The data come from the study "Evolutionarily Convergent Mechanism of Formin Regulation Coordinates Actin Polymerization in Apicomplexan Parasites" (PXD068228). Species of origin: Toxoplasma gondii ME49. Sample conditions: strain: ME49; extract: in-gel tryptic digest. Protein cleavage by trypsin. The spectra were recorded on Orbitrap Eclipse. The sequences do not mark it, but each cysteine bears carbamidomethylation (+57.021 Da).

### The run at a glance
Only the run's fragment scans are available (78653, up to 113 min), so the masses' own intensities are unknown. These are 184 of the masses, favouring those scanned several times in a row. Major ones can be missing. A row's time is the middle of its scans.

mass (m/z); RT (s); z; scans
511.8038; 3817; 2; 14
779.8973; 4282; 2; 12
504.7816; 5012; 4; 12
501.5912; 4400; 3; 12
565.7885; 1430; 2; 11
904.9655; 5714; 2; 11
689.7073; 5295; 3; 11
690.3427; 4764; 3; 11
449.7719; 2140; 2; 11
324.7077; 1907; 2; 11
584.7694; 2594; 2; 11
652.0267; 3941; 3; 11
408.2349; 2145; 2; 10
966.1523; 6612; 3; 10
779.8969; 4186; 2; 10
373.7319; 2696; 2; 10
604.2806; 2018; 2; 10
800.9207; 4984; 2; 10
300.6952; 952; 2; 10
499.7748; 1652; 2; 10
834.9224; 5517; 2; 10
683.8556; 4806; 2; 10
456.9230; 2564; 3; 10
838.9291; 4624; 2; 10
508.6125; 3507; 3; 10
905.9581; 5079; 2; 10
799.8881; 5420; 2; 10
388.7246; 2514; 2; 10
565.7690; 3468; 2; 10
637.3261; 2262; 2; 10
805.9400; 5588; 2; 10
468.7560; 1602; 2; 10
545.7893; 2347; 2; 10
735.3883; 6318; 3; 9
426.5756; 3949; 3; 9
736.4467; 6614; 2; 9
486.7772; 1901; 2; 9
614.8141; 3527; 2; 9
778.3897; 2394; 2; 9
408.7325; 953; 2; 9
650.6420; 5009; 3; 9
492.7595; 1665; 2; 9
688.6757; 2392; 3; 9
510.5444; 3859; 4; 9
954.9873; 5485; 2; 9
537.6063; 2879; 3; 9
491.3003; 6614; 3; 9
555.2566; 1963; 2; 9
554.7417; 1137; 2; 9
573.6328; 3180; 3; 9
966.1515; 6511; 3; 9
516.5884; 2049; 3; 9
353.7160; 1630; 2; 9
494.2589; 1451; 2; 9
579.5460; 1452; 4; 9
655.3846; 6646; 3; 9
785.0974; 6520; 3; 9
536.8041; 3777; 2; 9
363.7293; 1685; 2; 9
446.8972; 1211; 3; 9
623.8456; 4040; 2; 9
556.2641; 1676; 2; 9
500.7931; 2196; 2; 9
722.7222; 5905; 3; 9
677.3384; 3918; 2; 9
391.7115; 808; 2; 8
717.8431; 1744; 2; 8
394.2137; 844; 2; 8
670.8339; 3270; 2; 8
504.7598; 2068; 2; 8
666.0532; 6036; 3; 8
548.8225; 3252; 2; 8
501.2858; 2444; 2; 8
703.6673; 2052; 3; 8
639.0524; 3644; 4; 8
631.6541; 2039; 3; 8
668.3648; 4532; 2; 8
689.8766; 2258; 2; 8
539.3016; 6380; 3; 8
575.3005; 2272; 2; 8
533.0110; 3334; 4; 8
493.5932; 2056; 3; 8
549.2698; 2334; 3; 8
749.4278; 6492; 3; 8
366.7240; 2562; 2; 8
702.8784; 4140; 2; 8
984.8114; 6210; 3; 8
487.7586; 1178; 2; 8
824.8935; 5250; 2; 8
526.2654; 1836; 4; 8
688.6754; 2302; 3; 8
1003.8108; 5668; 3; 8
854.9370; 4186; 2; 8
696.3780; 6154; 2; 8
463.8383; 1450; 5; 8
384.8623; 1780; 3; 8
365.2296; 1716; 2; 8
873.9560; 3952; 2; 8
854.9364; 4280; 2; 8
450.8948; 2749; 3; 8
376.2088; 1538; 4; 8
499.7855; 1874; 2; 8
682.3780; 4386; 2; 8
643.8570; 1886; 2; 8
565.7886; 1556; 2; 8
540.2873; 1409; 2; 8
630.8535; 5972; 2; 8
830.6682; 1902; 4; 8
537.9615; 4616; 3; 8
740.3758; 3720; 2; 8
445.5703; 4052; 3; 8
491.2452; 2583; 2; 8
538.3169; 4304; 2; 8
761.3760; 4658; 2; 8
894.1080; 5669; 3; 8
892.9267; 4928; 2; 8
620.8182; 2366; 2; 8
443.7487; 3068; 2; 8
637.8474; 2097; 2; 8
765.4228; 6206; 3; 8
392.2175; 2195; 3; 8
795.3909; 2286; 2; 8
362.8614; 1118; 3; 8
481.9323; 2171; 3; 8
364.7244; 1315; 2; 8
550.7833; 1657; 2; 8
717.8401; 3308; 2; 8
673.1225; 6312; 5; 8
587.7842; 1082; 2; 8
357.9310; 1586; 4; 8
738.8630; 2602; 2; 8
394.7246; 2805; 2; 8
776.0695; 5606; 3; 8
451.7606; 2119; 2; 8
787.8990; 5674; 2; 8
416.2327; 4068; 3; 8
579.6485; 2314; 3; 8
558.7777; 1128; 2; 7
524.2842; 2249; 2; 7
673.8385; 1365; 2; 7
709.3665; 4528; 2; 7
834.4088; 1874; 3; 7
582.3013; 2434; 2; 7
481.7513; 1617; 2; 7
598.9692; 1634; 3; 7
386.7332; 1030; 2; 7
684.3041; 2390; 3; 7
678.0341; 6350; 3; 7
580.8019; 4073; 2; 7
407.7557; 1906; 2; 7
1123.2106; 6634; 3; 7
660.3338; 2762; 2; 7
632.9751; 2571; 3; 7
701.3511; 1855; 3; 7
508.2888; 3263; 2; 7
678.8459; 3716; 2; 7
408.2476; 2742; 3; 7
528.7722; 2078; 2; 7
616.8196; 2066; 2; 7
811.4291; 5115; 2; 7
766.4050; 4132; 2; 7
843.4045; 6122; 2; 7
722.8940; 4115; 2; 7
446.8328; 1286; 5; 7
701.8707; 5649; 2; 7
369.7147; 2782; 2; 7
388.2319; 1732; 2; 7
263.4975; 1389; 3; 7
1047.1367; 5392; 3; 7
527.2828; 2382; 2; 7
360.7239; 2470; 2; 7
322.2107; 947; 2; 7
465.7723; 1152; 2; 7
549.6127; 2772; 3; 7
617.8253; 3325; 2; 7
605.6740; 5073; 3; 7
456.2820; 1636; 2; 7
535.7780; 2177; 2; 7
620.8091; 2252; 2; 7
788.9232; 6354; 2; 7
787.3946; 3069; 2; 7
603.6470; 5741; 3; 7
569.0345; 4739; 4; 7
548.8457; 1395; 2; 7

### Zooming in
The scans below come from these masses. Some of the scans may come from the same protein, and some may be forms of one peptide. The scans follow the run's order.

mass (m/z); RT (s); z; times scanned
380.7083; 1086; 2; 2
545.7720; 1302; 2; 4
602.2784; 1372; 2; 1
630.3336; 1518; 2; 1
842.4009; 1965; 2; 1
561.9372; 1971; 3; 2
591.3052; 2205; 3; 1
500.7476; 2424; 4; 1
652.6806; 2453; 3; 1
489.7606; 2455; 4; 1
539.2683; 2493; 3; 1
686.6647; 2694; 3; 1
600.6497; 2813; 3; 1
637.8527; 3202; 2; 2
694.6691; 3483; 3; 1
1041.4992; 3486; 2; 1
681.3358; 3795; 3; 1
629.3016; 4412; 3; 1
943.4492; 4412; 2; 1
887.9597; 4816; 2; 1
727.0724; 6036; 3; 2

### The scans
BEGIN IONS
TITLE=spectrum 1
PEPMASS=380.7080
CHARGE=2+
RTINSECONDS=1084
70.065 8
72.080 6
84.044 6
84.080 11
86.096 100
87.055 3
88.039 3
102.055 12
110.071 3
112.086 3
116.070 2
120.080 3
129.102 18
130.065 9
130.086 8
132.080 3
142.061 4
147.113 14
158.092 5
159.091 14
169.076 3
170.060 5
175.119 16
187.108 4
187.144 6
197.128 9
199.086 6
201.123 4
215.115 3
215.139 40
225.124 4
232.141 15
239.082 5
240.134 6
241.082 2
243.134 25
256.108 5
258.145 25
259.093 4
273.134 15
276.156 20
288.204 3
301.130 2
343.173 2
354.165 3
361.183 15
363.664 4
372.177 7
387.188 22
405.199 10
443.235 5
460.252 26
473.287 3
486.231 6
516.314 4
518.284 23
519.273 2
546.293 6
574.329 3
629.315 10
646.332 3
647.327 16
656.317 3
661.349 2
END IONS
Likeliest peptide: unassigned

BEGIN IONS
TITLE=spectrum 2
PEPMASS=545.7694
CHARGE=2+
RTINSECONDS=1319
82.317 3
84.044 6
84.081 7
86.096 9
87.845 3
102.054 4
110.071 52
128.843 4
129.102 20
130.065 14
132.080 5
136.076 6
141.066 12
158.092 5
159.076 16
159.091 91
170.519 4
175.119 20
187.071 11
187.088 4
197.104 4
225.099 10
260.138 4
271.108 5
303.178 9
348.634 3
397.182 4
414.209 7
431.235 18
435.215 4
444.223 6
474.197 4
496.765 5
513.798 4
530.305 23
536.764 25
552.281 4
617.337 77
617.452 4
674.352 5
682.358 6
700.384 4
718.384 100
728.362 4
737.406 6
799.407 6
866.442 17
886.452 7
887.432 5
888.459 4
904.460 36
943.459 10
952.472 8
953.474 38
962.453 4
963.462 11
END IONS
Likeliest peptide: GEWTSVQQR, almost certain
Fragment assignments: 175.119 = y1, 303.178 = y2, 431.235 = y3, 530.305 = y4, 617.337 = y5, 718.384 = y6, 904.460 = y7, 187.071 = b2, 474.197 = b4, 158.092 = y1-17, 414.209 = y3-17, 886.452 = y7-18, 887.432 = y7-17, 444.223 = y7-17^2+, 159.076 = a2, 536.764 = precursor-18^2+, 84.044 = immonium E-18, 102.054 = immonium E, 159.091 = immonium W

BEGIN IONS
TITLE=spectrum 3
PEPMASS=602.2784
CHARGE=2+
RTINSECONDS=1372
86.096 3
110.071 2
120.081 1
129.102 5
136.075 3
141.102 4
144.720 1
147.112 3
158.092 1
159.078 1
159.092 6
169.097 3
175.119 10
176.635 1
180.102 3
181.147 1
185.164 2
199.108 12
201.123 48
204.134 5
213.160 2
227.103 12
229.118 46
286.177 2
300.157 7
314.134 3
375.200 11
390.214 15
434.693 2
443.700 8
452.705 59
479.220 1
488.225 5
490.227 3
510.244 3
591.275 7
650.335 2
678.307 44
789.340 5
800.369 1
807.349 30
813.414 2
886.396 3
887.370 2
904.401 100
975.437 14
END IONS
Likeliest peptide: DLAPESTDAER, almost certain
Fragment assignments: 175.119 = y1, 375.200 = y3, 490.227 = y4, 591.275 = y5, 678.307 = y6, 807.349 = y7, 904.401 = y8, 452.705 = y8^2+, 975.437 = y9, 488.225 = y9^2+, 229.118 = b2, 300.157 = b3, 158.092 = y1-17, 789.340 = y7-18, 886.396 = y8-18, 887.370 = y8-17, 443.700 = y8-18^2+, 479.220 = y9-18^2+, 201.123 = a2, 141.102 = AP-28 internal, 169.097 = AP internal, 199.108 = PE-28 internal, 227.103 = PE internal, 314.134 = PES internal, 86.096 = immonium L/I

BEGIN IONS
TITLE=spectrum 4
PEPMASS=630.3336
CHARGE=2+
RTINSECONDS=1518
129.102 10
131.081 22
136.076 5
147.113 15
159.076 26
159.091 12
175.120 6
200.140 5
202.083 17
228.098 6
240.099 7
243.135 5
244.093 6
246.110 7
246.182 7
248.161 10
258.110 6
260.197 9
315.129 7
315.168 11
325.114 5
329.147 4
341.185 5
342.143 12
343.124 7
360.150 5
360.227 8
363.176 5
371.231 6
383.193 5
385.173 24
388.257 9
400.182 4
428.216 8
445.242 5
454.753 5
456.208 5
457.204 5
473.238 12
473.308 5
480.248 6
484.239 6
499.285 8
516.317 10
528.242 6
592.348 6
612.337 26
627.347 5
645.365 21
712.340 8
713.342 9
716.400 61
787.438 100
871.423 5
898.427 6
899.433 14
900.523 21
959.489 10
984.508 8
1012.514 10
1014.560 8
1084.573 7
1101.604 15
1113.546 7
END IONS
Likeliest peptide: SASNLAAEQQLK, almost certain
Fragment assignments: 147.113 = y1, 260.197 = y2, 388.257 = y3, 516.317 = y4, 645.365 = y5, 716.400 = y6, 787.438 = y7, 900.523 = y8, 1014.560 = y9, 1101.604 = y10, 159.076 = b2, 246.110 = b3, 360.150 = b4, 473.238 = b5, 1113.546 = b11, 129.102 = y1-18, 371.231 = y3-17, 499.285 = y4-17, 627.347 = y5-18, 1084.573 = y10-17, 228.098 = b3-18, 342.143 = b4-18, 343.124 = b4-17, 456.208 = b5-17, 131.081 = a2, 445.242 = a5, 202.083 = SN internal, 240.099 = EQ-18 internal, 258.110 = EQ internal, 315.168 = SNL internal, 329.147 = AEQ internal, 400.182 = AAEQ internal, 457.204 = AEQQ internal

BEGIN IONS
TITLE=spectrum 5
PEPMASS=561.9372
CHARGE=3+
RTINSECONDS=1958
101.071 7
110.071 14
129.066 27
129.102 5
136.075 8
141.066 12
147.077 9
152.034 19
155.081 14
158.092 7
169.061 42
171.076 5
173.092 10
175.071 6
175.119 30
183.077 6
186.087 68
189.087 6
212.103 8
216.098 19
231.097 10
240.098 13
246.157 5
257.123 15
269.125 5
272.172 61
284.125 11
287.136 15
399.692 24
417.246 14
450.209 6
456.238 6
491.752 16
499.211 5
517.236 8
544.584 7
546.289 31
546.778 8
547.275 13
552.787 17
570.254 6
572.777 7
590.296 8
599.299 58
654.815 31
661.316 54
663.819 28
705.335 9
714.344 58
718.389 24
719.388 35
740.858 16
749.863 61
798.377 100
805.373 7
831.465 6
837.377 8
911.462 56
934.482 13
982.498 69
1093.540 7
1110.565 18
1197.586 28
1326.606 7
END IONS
Likeliest peptide: GQATESQALHDELER, almost certain
Fragment assignments: 175.119 = y1, 417.246 = y3, 546.289 = y4, 661.316 = y5, 798.377 = y6, 399.692 = y6^2+, 911.462 = y7, 456.238 = y7^2+, 982.498 = y8, 491.752 = y8^2+, 1110.565 = y9, 1197.586 = y10, 599.299 = y10^2+, 663.819 = y11^2+, 714.344 = y12^2+, 749.863 = y13^2+, 186.087 = b2, 257.123 = b3, 287.136 = y2-17, 1093.540 = y9-17, 546.778 = y9-18^2+, 547.275 = y9-17^2+, 590.296 = y10-18^2+, 654.815 = y11-18^2+, 705.335 = y12-18^2+, 740.858 = y13-18^2+, 805.373 = y14-17^2+, 169.061 = b2-17, 240.098 = b3-17, 158.092 = a2, 155.081 = AT-18 internal, 173.092 = AT internal, 216.098 = SQ internal, 231.097 = TE internal, 101.071 = immonium Q, 110.071 = immonium H

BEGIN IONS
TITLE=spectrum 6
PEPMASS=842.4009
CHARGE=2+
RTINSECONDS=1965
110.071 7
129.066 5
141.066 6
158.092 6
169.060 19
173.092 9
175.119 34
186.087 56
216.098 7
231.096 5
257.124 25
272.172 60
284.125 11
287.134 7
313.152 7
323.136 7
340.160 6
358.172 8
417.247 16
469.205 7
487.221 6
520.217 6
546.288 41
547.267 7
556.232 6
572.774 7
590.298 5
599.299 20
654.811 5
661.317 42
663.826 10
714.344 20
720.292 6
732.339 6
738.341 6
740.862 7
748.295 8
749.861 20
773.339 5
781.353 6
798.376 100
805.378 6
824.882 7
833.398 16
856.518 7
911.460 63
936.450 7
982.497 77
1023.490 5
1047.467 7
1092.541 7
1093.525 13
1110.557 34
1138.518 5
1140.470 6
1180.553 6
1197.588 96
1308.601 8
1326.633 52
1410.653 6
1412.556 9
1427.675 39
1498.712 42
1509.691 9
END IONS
Same neutral mass as scan 5, at another charge and at about the same time. The peaks in common include scan 5's y7, y8, y9, y10, y10^2+, y11^2+, y12^2+ and y13^2+.
Likeliest peptide: GQATESQALHDELER, almost certain
Fragment assignments: 175.119 = y1, 417.247 = y3, 546.288 = y4, 661.317 = y5, 798.376 = y6, 911.460 = y7, 982.497 = y8, 1110.557 = y9, 1197.588 = y10, 599.299 = y10^2+, 1326.633 = y11, 663.826 = y11^2+, 1427.675 = y12, 714.344 = y12^2+, 1498.712 = y13, 749.861 = y13^2+, 186.087 = b2, 257.124 = b3, 358.172 = b4, 487.221 = b5, 773.339 = b8, 1023.490 = b10, 1138.518 = b11, 1509.691 = b14, 287.134 = y2-17, 781.353 = y6-17, 1092.541 = y9-18, 1093.525 = y9-17, 547.267 = y9-17^2+, 1180.553 = y10-17, 590.298 = y10-18^2+, 654.811 = y11-18^2+, 1410.653 = y12-17, 740.862 = y13-18^2+, 805.378 = y14-17^2+, 169.060 = b2-17, 340.160 = b4-18, 469.205 = b5-18, 556.232 = b6-18, 158.092 = a2, 833.398 = precursor-18^2+, 173.092 = AT internal, 216.098 = SQ internal, 231.096 = TE internal, 110.071 = immonium H

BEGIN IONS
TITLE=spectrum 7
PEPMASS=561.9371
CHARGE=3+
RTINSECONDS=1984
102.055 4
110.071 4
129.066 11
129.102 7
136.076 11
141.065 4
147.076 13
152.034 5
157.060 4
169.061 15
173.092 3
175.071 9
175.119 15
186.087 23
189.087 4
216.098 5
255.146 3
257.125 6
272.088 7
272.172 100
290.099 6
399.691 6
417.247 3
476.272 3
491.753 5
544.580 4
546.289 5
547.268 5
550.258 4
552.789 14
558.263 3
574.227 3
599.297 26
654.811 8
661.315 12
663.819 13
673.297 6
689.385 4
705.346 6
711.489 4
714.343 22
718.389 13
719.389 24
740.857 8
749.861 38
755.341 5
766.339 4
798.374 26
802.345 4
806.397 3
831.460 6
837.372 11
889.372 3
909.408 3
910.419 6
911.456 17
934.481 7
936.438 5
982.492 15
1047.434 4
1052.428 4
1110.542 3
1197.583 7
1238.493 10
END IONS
Same precursor as scan 5 and at about the same time. Shared peaks include scan 5's y7, y8, y8^2+, y10, y10^2+, y11^2+, y12^2+ and y13^2+.
Likeliest peptide: GQATESQALHDELER, almost certain
Fragment assignments: 175.119 = y1, 417.247 = y3, 546.289 = y4, 661.315 = y5, 798.374 = y6, 399.691 = y6^2+, 911.456 = y7, 982.492 = y8, 491.753 = y8^2+, 1197.583 = y10, 599.297 = y10^2+, 663.819 = y11^2+, 714.343 = y12^2+, 749.861 = y13^2+, 186.087 = b2, 257.125 = b3, 755.341 = b14^2+, 547.268 = y9-17^2+, 654.811 = y11-18^2+, 740.857 = y13-18^2+, 169.061 = b2-17, 173.092 = AT internal, 216.098 = SQ internal, 102.055 = immonium E, 110.071 = immonium H

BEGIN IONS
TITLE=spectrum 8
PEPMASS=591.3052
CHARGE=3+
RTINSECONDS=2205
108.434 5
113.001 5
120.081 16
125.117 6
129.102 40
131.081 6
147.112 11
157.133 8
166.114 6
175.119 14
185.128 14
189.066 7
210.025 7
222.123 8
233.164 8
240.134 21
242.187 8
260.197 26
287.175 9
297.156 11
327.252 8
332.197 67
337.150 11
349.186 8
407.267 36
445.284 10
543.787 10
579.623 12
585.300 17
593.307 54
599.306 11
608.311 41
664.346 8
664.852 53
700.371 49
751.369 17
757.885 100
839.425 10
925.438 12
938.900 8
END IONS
Likeliest peptide: EKDALEQANAELERR, almost certain
Fragment assignments: 175.119 = y1, 166.114 = y2^2+, 287.175 = y4^2+, 543.787 = y9^2+, 608.311 = y10^2+, 664.852 = y11^2+, 700.371 = y12^2+, 757.885 = y13^2+, 222.123 = y3-17^2+, 599.306 = y10-18^2+, 240.134 = b2-18, 585.300 = precursor-18^3+, 157.133 = AL-28 internal, 185.128 = AL internal

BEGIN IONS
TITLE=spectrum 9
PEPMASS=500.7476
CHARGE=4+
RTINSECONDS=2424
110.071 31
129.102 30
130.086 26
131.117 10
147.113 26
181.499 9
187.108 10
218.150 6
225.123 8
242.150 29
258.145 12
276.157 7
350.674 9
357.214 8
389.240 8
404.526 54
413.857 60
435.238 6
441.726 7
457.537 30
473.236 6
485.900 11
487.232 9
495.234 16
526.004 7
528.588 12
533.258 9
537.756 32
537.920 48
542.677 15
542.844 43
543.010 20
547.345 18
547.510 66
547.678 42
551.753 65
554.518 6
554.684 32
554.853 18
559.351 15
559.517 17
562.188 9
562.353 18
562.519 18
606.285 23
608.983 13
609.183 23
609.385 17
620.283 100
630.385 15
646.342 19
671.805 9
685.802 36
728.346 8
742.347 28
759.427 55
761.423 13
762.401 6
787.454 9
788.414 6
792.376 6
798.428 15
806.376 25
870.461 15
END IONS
Likeliest peptide: RREEEICEHMLQLEK, almost certain
Fragment assignments: 147.113 = y1, 276.157 = y2, 389.240 = y3, 630.385 = y5, 761.423 = y6, 350.674 = b5^2+, 487.232 = b7^2+, 551.753 = b8^2+, 620.283 = b9^2+, 413.857 = b9^3+, 685.802 = b10^2+, 457.537 = b10^3+, 742.347 = b11^2+, 495.234 = b11^3+, 806.376 = b12^2+, 537.920 = b12^3+, 129.102 = y1-18, 130.086 = y1-17, 258.145 = y2-18, 242.150 = LQ internal, 110.071 = immonium H

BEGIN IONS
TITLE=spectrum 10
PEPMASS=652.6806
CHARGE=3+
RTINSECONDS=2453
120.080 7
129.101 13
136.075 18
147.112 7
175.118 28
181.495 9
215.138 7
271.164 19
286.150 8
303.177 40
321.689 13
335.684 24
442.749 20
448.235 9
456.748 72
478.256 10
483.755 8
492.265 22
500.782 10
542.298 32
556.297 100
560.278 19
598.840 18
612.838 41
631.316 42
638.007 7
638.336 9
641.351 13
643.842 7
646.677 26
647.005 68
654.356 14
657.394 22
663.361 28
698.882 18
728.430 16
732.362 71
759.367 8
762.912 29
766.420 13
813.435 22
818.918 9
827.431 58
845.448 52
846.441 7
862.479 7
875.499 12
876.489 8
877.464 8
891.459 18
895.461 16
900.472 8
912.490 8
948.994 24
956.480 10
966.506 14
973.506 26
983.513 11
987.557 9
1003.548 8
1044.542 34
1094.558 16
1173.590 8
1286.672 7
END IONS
Likeliest peptide: RRVEELEAQLTAQEQR, almost certain
Fragment assignments: 175.118 = y1, 303.177 = y2, 560.278 = y4, 631.316 = y5, 732.362 = y6, 845.448 = y7, 973.506 = y8, 1044.542 = y9, 1173.590 = y10, 1286.672 = y11, 643.842 = y11^2+, 900.472 = y15^2+, 271.164 = b4^2+, 335.684 = b5^2+, 912.490 = b7, 456.748 = b7^2+, 492.265 = b8^2+, 556.297 = b9^2+, 612.838 = b10^2+, 663.361 = b11^2+, 698.882 = b12^2+, 762.912 = b13^2+, 827.431 = b14^2+, 891.459 = b15^2+, 286.150 = y2-17, 956.480 = y8-17, 478.256 = y8-18^2+, 766.420 = b6-17, 895.461 = b7-17, 448.235 = b7-17^2+, 966.506 = b8-17, 483.755 = b8-17^2+, 1094.558 = b9-17, 654.356 = b11-18^2+, 818.918 = b14-17^2+, 646.677 = precursor-18^3+, 647.005 = precursor-17^3+, 215.138 = LT internal

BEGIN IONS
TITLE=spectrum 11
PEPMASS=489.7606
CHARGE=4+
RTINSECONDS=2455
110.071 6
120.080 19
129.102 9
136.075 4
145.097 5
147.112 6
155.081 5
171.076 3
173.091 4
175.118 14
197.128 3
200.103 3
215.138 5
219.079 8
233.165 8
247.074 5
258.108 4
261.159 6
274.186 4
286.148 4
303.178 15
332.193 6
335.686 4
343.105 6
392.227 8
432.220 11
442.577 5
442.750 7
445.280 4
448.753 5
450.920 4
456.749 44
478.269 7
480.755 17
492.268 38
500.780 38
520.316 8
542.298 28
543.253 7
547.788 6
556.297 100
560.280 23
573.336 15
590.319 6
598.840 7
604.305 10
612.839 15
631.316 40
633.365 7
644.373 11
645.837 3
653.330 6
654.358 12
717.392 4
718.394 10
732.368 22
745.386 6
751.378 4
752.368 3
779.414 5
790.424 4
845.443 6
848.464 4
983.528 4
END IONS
Same neutral mass as scan 10, at another charge and at about the same time. Shared peaks include that scan's b9^2+, b10^2+, y1, y2, y4, y5, y6 and y7.
Likeliest peptide: RRVEELEAQLTAQEQR, almost certain
Fragment assignments: 175.118 = y1, 303.178 = y2, 432.220 = y3, 560.280 = y4, 631.316 = y5, 732.368 = y6, 845.443 = y7, 335.686 = b5^2+, 392.227 = b6^2+, 456.749 = b7^2+, 983.528 = b8, 492.268 = b8^2+, 556.297 = b9^2+, 612.839 = b10^2+, 442.577 = b11^3+, 286.148 = y2-17, 543.253 = y4-17, 653.330 = b5-17, 547.788 = b9-17^2+, 654.358 = b11-18^2+, 145.097 = TA-28 internal, 155.081 = TA-18 internal, 173.091 = TA internal, 197.128 = LT-18 internal, 200.103 = AQ internal, 215.138 = LT internal, 258.108 = QE internal

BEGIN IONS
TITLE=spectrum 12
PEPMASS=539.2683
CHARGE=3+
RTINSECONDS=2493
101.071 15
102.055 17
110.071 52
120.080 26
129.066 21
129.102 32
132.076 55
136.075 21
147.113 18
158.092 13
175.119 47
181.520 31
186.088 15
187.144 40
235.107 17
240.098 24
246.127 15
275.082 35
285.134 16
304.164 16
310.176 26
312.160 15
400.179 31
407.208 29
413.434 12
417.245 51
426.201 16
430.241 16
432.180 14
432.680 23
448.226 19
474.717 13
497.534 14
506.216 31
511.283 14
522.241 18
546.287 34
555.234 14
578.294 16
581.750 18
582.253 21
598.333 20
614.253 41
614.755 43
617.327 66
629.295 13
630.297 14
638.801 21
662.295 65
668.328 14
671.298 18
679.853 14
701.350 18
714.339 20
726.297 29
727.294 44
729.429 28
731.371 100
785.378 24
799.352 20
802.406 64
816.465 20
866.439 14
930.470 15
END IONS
Likeliest peptide: EKDALEQANAELER, almost certain
Fragment assignments: 175.119 = y1, 304.164 = y2, 417.245 = y3, 546.287 = y4, 617.327 = y5, 731.371 = y6, 802.406 = y7, 930.470 = y8, 158.092 = y1-17, 714.339 = y6-17, 785.378 = y7-17, 578.294 = y10-17^2+, 426.201 = b4-18, 668.328 = b6-18, 102.055 = a1, 101.071 = immonium Q

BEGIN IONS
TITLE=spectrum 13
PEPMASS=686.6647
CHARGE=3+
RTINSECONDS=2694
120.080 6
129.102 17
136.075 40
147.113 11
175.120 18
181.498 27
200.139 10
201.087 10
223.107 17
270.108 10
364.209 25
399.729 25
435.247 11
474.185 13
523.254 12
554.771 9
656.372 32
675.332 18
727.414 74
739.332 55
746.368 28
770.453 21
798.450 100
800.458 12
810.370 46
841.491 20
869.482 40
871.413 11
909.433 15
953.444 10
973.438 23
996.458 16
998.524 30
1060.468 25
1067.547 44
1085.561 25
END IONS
Likeliest peptide: RVETLGAAAESYASEM(ox)QTK, almost certain
Fragment assignments: 147.113 = y1, 523.254 = y4, 739.332 = y6, 810.370 = y7, 973.438 = y8, 1060.468 = y9, 656.372 = b6, 727.414 = b7, 364.209 = b7^2+, 798.450 = b8, 399.729 = b8^2+, 869.482 = b9, 435.247 = b9^2+, 998.524 = b10, 1085.561 = b11, 129.102 = y1-18, 675.332 = y6-64, 746.368 = y7-64, 909.433 = y8-64, 120.080 = b2-17^2+, 1067.547 = b11-18, 770.453 = a8, 841.491 = a9, 201.087 = AE internal, 136.075 = immonium Y

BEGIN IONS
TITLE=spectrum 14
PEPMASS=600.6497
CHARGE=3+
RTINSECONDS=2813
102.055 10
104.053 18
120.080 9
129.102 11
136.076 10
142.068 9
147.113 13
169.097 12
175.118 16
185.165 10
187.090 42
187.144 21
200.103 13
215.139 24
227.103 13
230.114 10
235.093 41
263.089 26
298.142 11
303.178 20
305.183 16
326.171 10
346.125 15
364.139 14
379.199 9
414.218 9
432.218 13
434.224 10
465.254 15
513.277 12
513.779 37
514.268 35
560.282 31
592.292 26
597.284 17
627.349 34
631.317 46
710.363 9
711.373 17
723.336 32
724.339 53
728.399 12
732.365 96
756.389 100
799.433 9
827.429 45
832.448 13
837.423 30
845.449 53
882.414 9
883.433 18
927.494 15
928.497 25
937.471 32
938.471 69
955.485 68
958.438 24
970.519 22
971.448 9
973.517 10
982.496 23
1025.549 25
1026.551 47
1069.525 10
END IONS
Compared with scan 11, the neutral mass is about 156.09 Da lighter. Shared peaks include scan 11's y1, y2, y3, y4, y5, y6 and y7. Moved by the same mass, divided by the ion's charge: that scan's b8 to 827.429 (b7 here), b8^2+ to 414.218 (b7^2+ here).
Likeliest peptide: RVEELEAQLTAQEQR, almost certain
Fragment assignments: 175.118 = y1, 303.178 = y2, 432.218 = y3, 560.282 = y4, 631.317 = y5, 732.365 = y6, 845.449 = y7, 973.517 = y8, 514.268 = b4, 627.349 = b5, 756.389 = b6, 827.429 = b7, 414.218 = b7^2+, 955.485 = b8, 120.080 = b2-17^2+, 937.471 = b8-18, 728.399 = a6, 799.433 = a7, 927.494 = a8, 187.144 = LT-28 internal, 200.103 = AQ internal, 215.139 = LT internal, 102.055 = immonium E
Likely co-fragmented peptide: MMTIMSAEASK, 2+, precursor 600.28. Ions: 147.113 = y1, 263.089 = b2, 305.183 = y3, 364.139 = b3, 434.224 = y4, 592.292 = y6, 723.336 = y7

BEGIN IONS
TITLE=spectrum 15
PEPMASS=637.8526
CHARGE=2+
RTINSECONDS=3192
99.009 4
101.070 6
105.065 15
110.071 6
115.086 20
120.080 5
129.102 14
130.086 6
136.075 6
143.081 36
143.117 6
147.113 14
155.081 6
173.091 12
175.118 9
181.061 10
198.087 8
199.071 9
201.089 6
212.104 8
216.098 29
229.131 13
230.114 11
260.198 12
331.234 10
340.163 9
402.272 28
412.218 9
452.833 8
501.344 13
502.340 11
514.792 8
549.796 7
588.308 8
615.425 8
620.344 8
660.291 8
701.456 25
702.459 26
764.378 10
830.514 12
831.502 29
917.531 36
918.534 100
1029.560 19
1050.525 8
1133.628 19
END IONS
Likeliest peptide: AASQSESLVAALK, almost certain
Fragment assignments: 147.113 = y1, 260.198 = y2, 331.234 = y3, 402.272 = y4, 501.344 = y5, 701.456 = y7, 917.531 = y9, 143.081 = b2, 230.114 = b3, 129.102 = y1-18, 130.086 = y1-17, 212.104 = b3-18, 340.163 = b4-18, 115.086 = a2, 101.070 = immonium Q

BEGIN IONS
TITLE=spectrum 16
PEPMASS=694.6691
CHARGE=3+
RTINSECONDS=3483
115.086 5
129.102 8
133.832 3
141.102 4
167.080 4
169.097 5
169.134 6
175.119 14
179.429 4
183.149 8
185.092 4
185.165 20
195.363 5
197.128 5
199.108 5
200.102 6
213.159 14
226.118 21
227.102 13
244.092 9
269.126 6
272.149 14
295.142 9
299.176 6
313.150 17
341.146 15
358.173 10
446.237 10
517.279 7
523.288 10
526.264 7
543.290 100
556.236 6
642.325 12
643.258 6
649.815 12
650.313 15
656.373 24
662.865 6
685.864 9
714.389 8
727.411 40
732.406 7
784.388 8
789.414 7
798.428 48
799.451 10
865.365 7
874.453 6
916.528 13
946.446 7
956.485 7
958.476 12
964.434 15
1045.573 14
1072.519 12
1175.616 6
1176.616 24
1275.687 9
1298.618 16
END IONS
Likeliest peptide: SSSPQSPLPENCAALPAAER, highly likely
Fragment assignments: 175.119 = y1, 446.237 = y4, 543.290 = y5, 272.149 = y5^2+, 656.373 = y6, 727.411 = y7, 958.476 = y9, 1072.519 = y10, 1298.618 = y12, 649.815 = y12^2+, 784.388 = b8, 358.173 = y3-17, 526.264 = y5-17, 244.092 = b3-18, 341.146 = b4-18, 556.236 = b6-18, 141.102 = PA-28 internal, 167.080 = SP-18 internal, 169.097 = PA internal, 185.092 = SP internal, 199.108 = PE-28 internal, 226.118 = PQ internal, 227.102 = PE internal, 295.142 = SPQ-18 internal, 313.150 = SPQ internal, 523.288 = PQSPL internal, 650.313 = y12^2+ 13C

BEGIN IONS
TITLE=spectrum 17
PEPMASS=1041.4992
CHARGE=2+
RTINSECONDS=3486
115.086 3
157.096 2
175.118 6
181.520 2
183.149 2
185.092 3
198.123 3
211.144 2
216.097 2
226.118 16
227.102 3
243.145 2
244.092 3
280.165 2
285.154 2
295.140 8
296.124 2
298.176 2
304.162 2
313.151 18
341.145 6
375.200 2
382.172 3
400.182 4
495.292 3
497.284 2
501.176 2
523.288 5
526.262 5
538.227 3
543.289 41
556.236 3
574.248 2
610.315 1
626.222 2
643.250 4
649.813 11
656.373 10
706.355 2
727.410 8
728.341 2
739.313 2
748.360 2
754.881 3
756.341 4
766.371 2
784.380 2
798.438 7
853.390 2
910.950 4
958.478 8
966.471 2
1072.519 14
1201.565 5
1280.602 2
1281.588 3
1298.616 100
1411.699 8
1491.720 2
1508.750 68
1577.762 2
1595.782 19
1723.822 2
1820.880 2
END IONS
Same neutral mass as scan 16, in a different charge state and at about the same time. Shared peaks include that scan's y1, y5, y6, y7, y9, y10, y12 and y12^2+.
Likeliest peptide: SSSPQSPLPENCAALPAAER, almost certain
Fragment assignments: 175.118 = y1, 304.162 = y2, 375.200 = y3, 543.289 = y5, 656.373 = y6, 727.410 = y7, 798.438 = y8, 958.478 = y9, 1072.519 = y10, 1201.565 = y11, 1298.616 = y12, 649.813 = y12^2+, 1411.699 = y13, 706.355 = y13^2+, 1508.750 = y14, 754.881 = y14^2+, 1595.782 = y15, 1820.880 = y17, 910.950 = y17^2+, 574.248 = b6, 784.380 = b8, 526.262 = y5-17, 1280.602 = y12-18, 1281.588 = y12-17, 1491.720 = y14-17, 1577.762 = y15-18, 244.092 = b3-18, 341.145 = b4-18, 556.236 = b6-18, 766.371 = b8-18, 157.096 = SP-28 internal, 183.149 = PL-28 internal, 185.092 = SP internal, 198.123 = PQ-28 internal, 211.144 = PL internal, 216.097 = QS internal, 226.118 = PQ internal, 227.102 = PE internal, 280.165 = SPL-18 internal, 295.140 = SPQ-18 internal, 298.176 = SPL internal, 313.151 = SPQ internal, 400.182 = SSPQ internal, 501.176 = PENC internal, 523.288 = PQSPL internal, 643.250 = PENCAA internal

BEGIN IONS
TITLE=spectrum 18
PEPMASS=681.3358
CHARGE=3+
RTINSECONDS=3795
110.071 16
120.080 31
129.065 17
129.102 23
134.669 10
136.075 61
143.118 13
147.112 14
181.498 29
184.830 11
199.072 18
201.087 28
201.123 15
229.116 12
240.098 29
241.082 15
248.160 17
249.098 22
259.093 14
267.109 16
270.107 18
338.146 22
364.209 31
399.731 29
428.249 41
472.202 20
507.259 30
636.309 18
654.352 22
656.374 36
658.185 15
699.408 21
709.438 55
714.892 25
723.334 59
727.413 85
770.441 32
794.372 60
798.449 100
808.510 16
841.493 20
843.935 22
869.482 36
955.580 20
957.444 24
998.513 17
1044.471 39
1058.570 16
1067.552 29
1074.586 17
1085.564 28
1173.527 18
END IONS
Relative to scan 13, the neutral mass is about 15.99 Da lighter. Shared peaks include scan 13's b7, b7^2+, b8, b8^2+, b9, b10, b11 and y1. Moved by the same mass: scan 13's y4 to 507.259, y6 to 723.334, y7 to 794.372, y8 to 957.444, y9 to 1044.471.
Likeliest peptide: RVETLGAAAESYASEMQTK, almost certain
Fragment assignments: 147.112 = y1, 248.160 = y2, 507.259 = y4, 636.309 = y5, 723.334 = y6, 794.372 = y7, 957.444 = y8, 1044.471 = y9, 1173.527 = y10, 656.374 = b6, 727.413 = b7, 364.209 = b7^2+, 798.449 = b8, 399.731 = b8^2+, 869.482 = b9, 998.513 = b10, 1085.564 = b11, 129.102 = y1-18, 120.080 = b2-17^2+, 1067.552 = b11-18, 841.493 = a9, 129.065 = GA internal, 201.087 = AE internal, 136.075 = immonium Y

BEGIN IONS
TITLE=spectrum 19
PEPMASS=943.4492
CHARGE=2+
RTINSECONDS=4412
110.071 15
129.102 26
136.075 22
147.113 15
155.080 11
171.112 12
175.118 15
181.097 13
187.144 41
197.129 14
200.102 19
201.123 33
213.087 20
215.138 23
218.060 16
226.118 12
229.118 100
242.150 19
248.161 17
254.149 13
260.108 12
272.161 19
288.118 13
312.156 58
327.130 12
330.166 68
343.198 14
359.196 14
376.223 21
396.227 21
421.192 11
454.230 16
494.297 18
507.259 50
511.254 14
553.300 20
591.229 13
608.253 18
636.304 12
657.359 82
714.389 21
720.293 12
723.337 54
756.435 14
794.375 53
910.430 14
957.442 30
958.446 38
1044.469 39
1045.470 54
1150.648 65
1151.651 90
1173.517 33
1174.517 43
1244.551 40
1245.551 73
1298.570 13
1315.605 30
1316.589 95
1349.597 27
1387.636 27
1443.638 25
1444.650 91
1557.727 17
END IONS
Against scan 18, this peptide measures about 156.10 Da lighter. Recurring here: scan 18's y2, y4, y5, y6, y7, y8, y9 and y10.
Likeliest peptide: VETLGAAAESYASEMQTK, almost certain
Fragment assignments: 147.113 = y1, 248.161 = y2, 376.223 = y3, 507.259 = y4, 636.304 = y5, 723.337 = y6, 794.375 = y7, 957.442 = y8, 1044.469 = y9, 1173.517 = y10, 1244.551 = y11, 1315.605 = y12, 1443.638 = y14, 229.118 = b2, 330.166 = b3, 129.102 = y1-18, 359.196 = y3-17, 1298.570 = y12-17, 312.156 = b3-18, 553.300 = b6-18, 201.123 = a2, 200.102 = GAA internal, 242.150 = LGA internal, 254.149 = TLG-18 internal, 272.161 = TLG internal, 288.118 = AES internal, 343.198 = TLGA internal, 136.075 = immonium Y, 1174.517 = y10 13C

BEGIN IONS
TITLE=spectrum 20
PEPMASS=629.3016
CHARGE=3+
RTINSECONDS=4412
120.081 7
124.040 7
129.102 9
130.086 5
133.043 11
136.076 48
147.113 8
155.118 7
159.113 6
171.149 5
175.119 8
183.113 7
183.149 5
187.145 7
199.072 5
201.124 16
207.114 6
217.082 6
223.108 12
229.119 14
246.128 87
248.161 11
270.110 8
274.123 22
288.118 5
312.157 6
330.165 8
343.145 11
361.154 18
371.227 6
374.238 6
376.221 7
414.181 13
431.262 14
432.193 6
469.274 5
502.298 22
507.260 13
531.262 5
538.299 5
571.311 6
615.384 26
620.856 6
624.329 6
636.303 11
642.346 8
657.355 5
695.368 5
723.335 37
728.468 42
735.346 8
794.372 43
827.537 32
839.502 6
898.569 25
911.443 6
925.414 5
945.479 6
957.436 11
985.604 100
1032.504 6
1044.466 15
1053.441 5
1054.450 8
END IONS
The same neutral mass as scan 19, at another charge and at about the same time. Shared peaks include that scan's y2, y3, y4, y5, y6, y7, y8 and y9.
Likeliest peptide: VETLGAAAESYASEMQTK, almost certain
Fragment assignments: 147.113 = y1, 248.161 = y2, 376.221 = y3, 507.260 = y4, 636.303 = y5, 723.335 = y6, 794.372 = y7, 957.436 = y8, 1044.466 = y9, 229.119 = b2, 330.165 = b3, 571.311 = b6, 642.346 = b7, 129.102 = y1-18, 130.086 = y1-17, 312.157 = b3-18, 695.368 = b8-18, 911.443 = b10-18, 201.124 = a2, 270.110 = AES-18 internal, 288.118 = AES internal, 136.076 = immonium Y
Likely co-fragmented peptide: CLSAVILAGNIK, 2+, precursor 629.86. Ions: 274.123 = b2, 361.154 = b3, 374.238 = y3, 431.262 = y4, 432.193 = b4, 502.298 = y5, 531.262 = b5, 615.384 = y6, 728.468 = y7, 827.537 = y8, 898.569 = y9, 985.604 = y10

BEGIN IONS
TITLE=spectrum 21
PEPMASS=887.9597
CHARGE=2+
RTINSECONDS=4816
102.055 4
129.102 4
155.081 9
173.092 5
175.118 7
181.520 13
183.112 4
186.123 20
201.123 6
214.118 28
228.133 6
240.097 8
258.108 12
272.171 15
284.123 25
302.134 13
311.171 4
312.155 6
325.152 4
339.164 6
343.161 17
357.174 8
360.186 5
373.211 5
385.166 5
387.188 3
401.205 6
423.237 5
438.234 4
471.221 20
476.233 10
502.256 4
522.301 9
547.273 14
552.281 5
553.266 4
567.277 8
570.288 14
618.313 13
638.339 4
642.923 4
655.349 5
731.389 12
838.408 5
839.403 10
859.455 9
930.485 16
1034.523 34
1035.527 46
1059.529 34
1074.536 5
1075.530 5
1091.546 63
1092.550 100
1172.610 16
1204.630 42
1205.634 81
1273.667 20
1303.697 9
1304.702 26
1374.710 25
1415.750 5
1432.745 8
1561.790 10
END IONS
Likeliest peptide: ATEVTTLEAQLAAAEEK, almost certain
Fragment assignments: 476.233 = y4, 547.273 = y5, 618.313 = y6, 731.389 = y7, 859.455 = y8, 930.485 = y9, 1059.529 = y10, 1172.610 = y11, 1273.667 = y12, 1374.710 = y13, 173.092 = b2, 302.134 = b3, 401.205 = b4, 502.256 = b5, 129.102 = y1-18, 387.188 = y3-18, 155.081 = b2-18, 284.123 = b3-18, 373.211 = a4, 102.055 = immonium E
Likely co-fragmented peptide: NVEQVLGPVNSDVFTR, 2+, precursor 887.46. Ions: 175.118 = y1, 214.118 = b2, 343.161 = b3, 423.237 = y3, 471.221 = b4, 522.301 = y4, 570.288 = b5, 838.408 = y7, 1034.523 = y9, 1091.546 = y10, 1204.630 = y11, 1303.697 = y12

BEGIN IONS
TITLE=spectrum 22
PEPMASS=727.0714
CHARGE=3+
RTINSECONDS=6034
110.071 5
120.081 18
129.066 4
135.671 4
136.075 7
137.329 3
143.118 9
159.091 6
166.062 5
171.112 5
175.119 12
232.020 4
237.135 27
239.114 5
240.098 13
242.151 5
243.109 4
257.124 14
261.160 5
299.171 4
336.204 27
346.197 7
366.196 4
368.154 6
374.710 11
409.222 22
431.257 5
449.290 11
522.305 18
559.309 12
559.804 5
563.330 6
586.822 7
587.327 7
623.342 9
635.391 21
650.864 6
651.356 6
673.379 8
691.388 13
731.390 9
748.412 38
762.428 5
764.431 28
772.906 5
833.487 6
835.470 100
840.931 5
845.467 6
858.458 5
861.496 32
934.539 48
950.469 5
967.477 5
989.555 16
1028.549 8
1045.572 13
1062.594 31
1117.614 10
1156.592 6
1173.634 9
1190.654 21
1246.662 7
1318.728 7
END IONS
Likeliest peptide: VHVINQGLQQQVAELLSFR, almost certain
Fragment assignments: 175.119 = y1, 409.222 = y3, 522.305 = y4, 635.391 = y5, 764.431 = y6, 835.470 = y7, 934.539 = y8, 1062.594 = y9, 1190.654 = y10, 1318.728 = y11, 237.135 = b2, 336.204 = b3, 449.290 = b4, 563.330 = b5, 691.388 = b6, 346.197 = b6^2+, 748.412 = b7, 374.710 = b7^2+, 861.496 = b8, 431.257 = b8^2+, 989.555 = b9, 1117.614 = b10, 559.309 = b10^2+, 623.342 = b11^2+, 772.906 = b14^2+, 1045.572 = y9-17, 1173.634 = y10-17, 586.822 = y10-18^2+, 650.864 = y11-18^2+, 651.356 = y11-17^2+, 673.379 = b6-18, 731.390 = b7-17, 366.196 = b7-17^2+, 143.118 = GL-28 internal, 171.112 = GL internal, 242.151 = LQ internal, 243.109 = NQ internal, 257.124 = QQ internal, 299.171 = QGL internal, 110.071 = immonium H, 120.081 = immonium F, 587.327 = y10-18^2+ 13C

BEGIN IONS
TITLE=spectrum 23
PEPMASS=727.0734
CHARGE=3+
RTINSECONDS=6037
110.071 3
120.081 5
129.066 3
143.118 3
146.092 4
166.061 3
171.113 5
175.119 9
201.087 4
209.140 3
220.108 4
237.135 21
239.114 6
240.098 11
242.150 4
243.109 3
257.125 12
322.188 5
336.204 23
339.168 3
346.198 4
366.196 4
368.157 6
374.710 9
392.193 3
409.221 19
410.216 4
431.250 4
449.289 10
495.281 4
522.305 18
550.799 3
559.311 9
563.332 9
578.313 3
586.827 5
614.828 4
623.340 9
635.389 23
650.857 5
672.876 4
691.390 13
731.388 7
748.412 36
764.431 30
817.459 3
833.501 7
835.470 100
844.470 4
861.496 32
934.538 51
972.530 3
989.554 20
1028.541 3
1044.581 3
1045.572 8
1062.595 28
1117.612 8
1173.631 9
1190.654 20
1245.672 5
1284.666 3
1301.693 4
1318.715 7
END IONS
The same precursor as scan 22 and at about the same time. Shared peaks include that scan's y4, y5, y6, y7, y8, y9, y10 and y11.
Likeliest peptide: VHVINQGLQQQVAELLSFR, almost certain
Fragment assignments: 175.119 = y1, 322.188 = y2, 409.221 = y3, 522.305 = y4, 635.389 = y5, 764.431 = y6, 835.470 = y7, 934.538 = y8, 1062.595 = y9, 1190.654 = y10, 1318.715 = y11, 237.135 = b2, 336.204 = b3, 449.289 = b4, 563.332 = b5, 691.390 = b6, 346.198 = b6^2+, 748.412 = b7, 374.710 = b7^2+, 861.496 = b8, 431.250 = b8^2+, 989.554 = b9, 495.281 = b9^2+, 1117.612 = b10, 559.311 = b10^2+, 1245.672 = b11, 623.340 = b11^2+, 672.876 = b12^2+, 392.193 = y3-17, 817.459 = y7-18, 1044.581 = y9-18, 1045.572 = y9-17, 1173.631 = y10-17, 586.827 = y10-18^2+, 1301.693 = y11-17, 650.857 = y11-18^2+, 731.388 = b7-17, 366.196 = b7-17^2+, 844.470 = b8-17, 972.530 = b9-17, 550.799 = b10-17^2+, 614.828 = b11-17^2+, 209.140 = a2, 833.501 = a8, 143.118 = GL-28 internal, 171.113 = GL internal, 201.087 = AE internal, 242.150 = LQ internal, 243.109 = NQ internal, 257.125 = QQ internal, 110.071 = immonium H, 120.081 = immonium F

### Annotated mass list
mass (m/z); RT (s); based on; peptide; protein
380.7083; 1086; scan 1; unassigned; -
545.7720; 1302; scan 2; GEWTSVQQR; Uncharacterized protein (S8G7H9)
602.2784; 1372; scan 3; DLAPESTDAER; Uncharacterized protein (S8G7H9)
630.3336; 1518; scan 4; SASNLAAEQQLK; Uncharacterized protein (S8G7H9)
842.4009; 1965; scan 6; GQATESQALHDELER; Uncharacterized protein (S8G7H9)
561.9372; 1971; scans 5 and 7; GQATESQALHDELER; Uncharacterized protein (S8G7H9)
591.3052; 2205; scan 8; EKDALEQANAELERR; Uncharacterized protein (S8G7H9)
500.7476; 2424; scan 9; RREEEICEHMLQLEK; Uncharacterized protein (S8G7H9)
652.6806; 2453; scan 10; RRVEELEAQLTAQEQR; Uncharacterized protein (S8G7H9)
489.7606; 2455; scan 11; RRVEELEAQLTAQEQR; Uncharacterized protein (S8G7H9)
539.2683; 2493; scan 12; EKDALEQANAELER; Uncharacterized protein (S8G7H9)
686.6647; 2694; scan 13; RVETLGAAAESYASEM(ox)QTK; Uncharacterized protein (S8G7H9)
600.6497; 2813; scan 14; RVEELEAQLTAQEQR; Uncharacterized protein (S8G7H9)
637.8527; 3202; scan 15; AASQSESLVAALK; Uncharacterized protein (S8G7H9)
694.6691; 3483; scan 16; SSSPQSPLPENCAALPAAER; Uncharacterized protein (S8G7H9)
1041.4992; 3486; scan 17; SSSPQSPLPENCAALPAAER; Uncharacterized protein (S8G7H9)
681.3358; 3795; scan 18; RVETLGAAAESYASEMQTK; Uncharacterized protein (S8G7H9)
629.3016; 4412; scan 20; VETLGAAAESYASEMQTK; Uncharacterized protein (S8G7H9)
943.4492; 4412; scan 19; VETLGAAAESYASEMQTK; Uncharacterized protein (S8G7H9)
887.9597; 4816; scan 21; ATEVTTLEAQLAAAEEK; Uncharacterized protein (S8G7H9)
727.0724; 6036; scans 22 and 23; VHVINQGLQQQVAELLSFR; Uncharacterized protein (S8G7H9)

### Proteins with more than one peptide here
- Scans 2, 3, 4, 5, 6, 7, 8, 9, 10, 11, 12, 13, 14, 15, 16, 17, 18, 19, 20, 21, 22 and 23: 15 peptides of Uncharacterized protein (TGME49_265840, S8G7H9). These scans cover residues 55-63, 166-178, 189-204, 238-249, 263-296, 307-326, 329-347, 363-373, 376-390, 417-433 and 468-482 of its 1338 residues.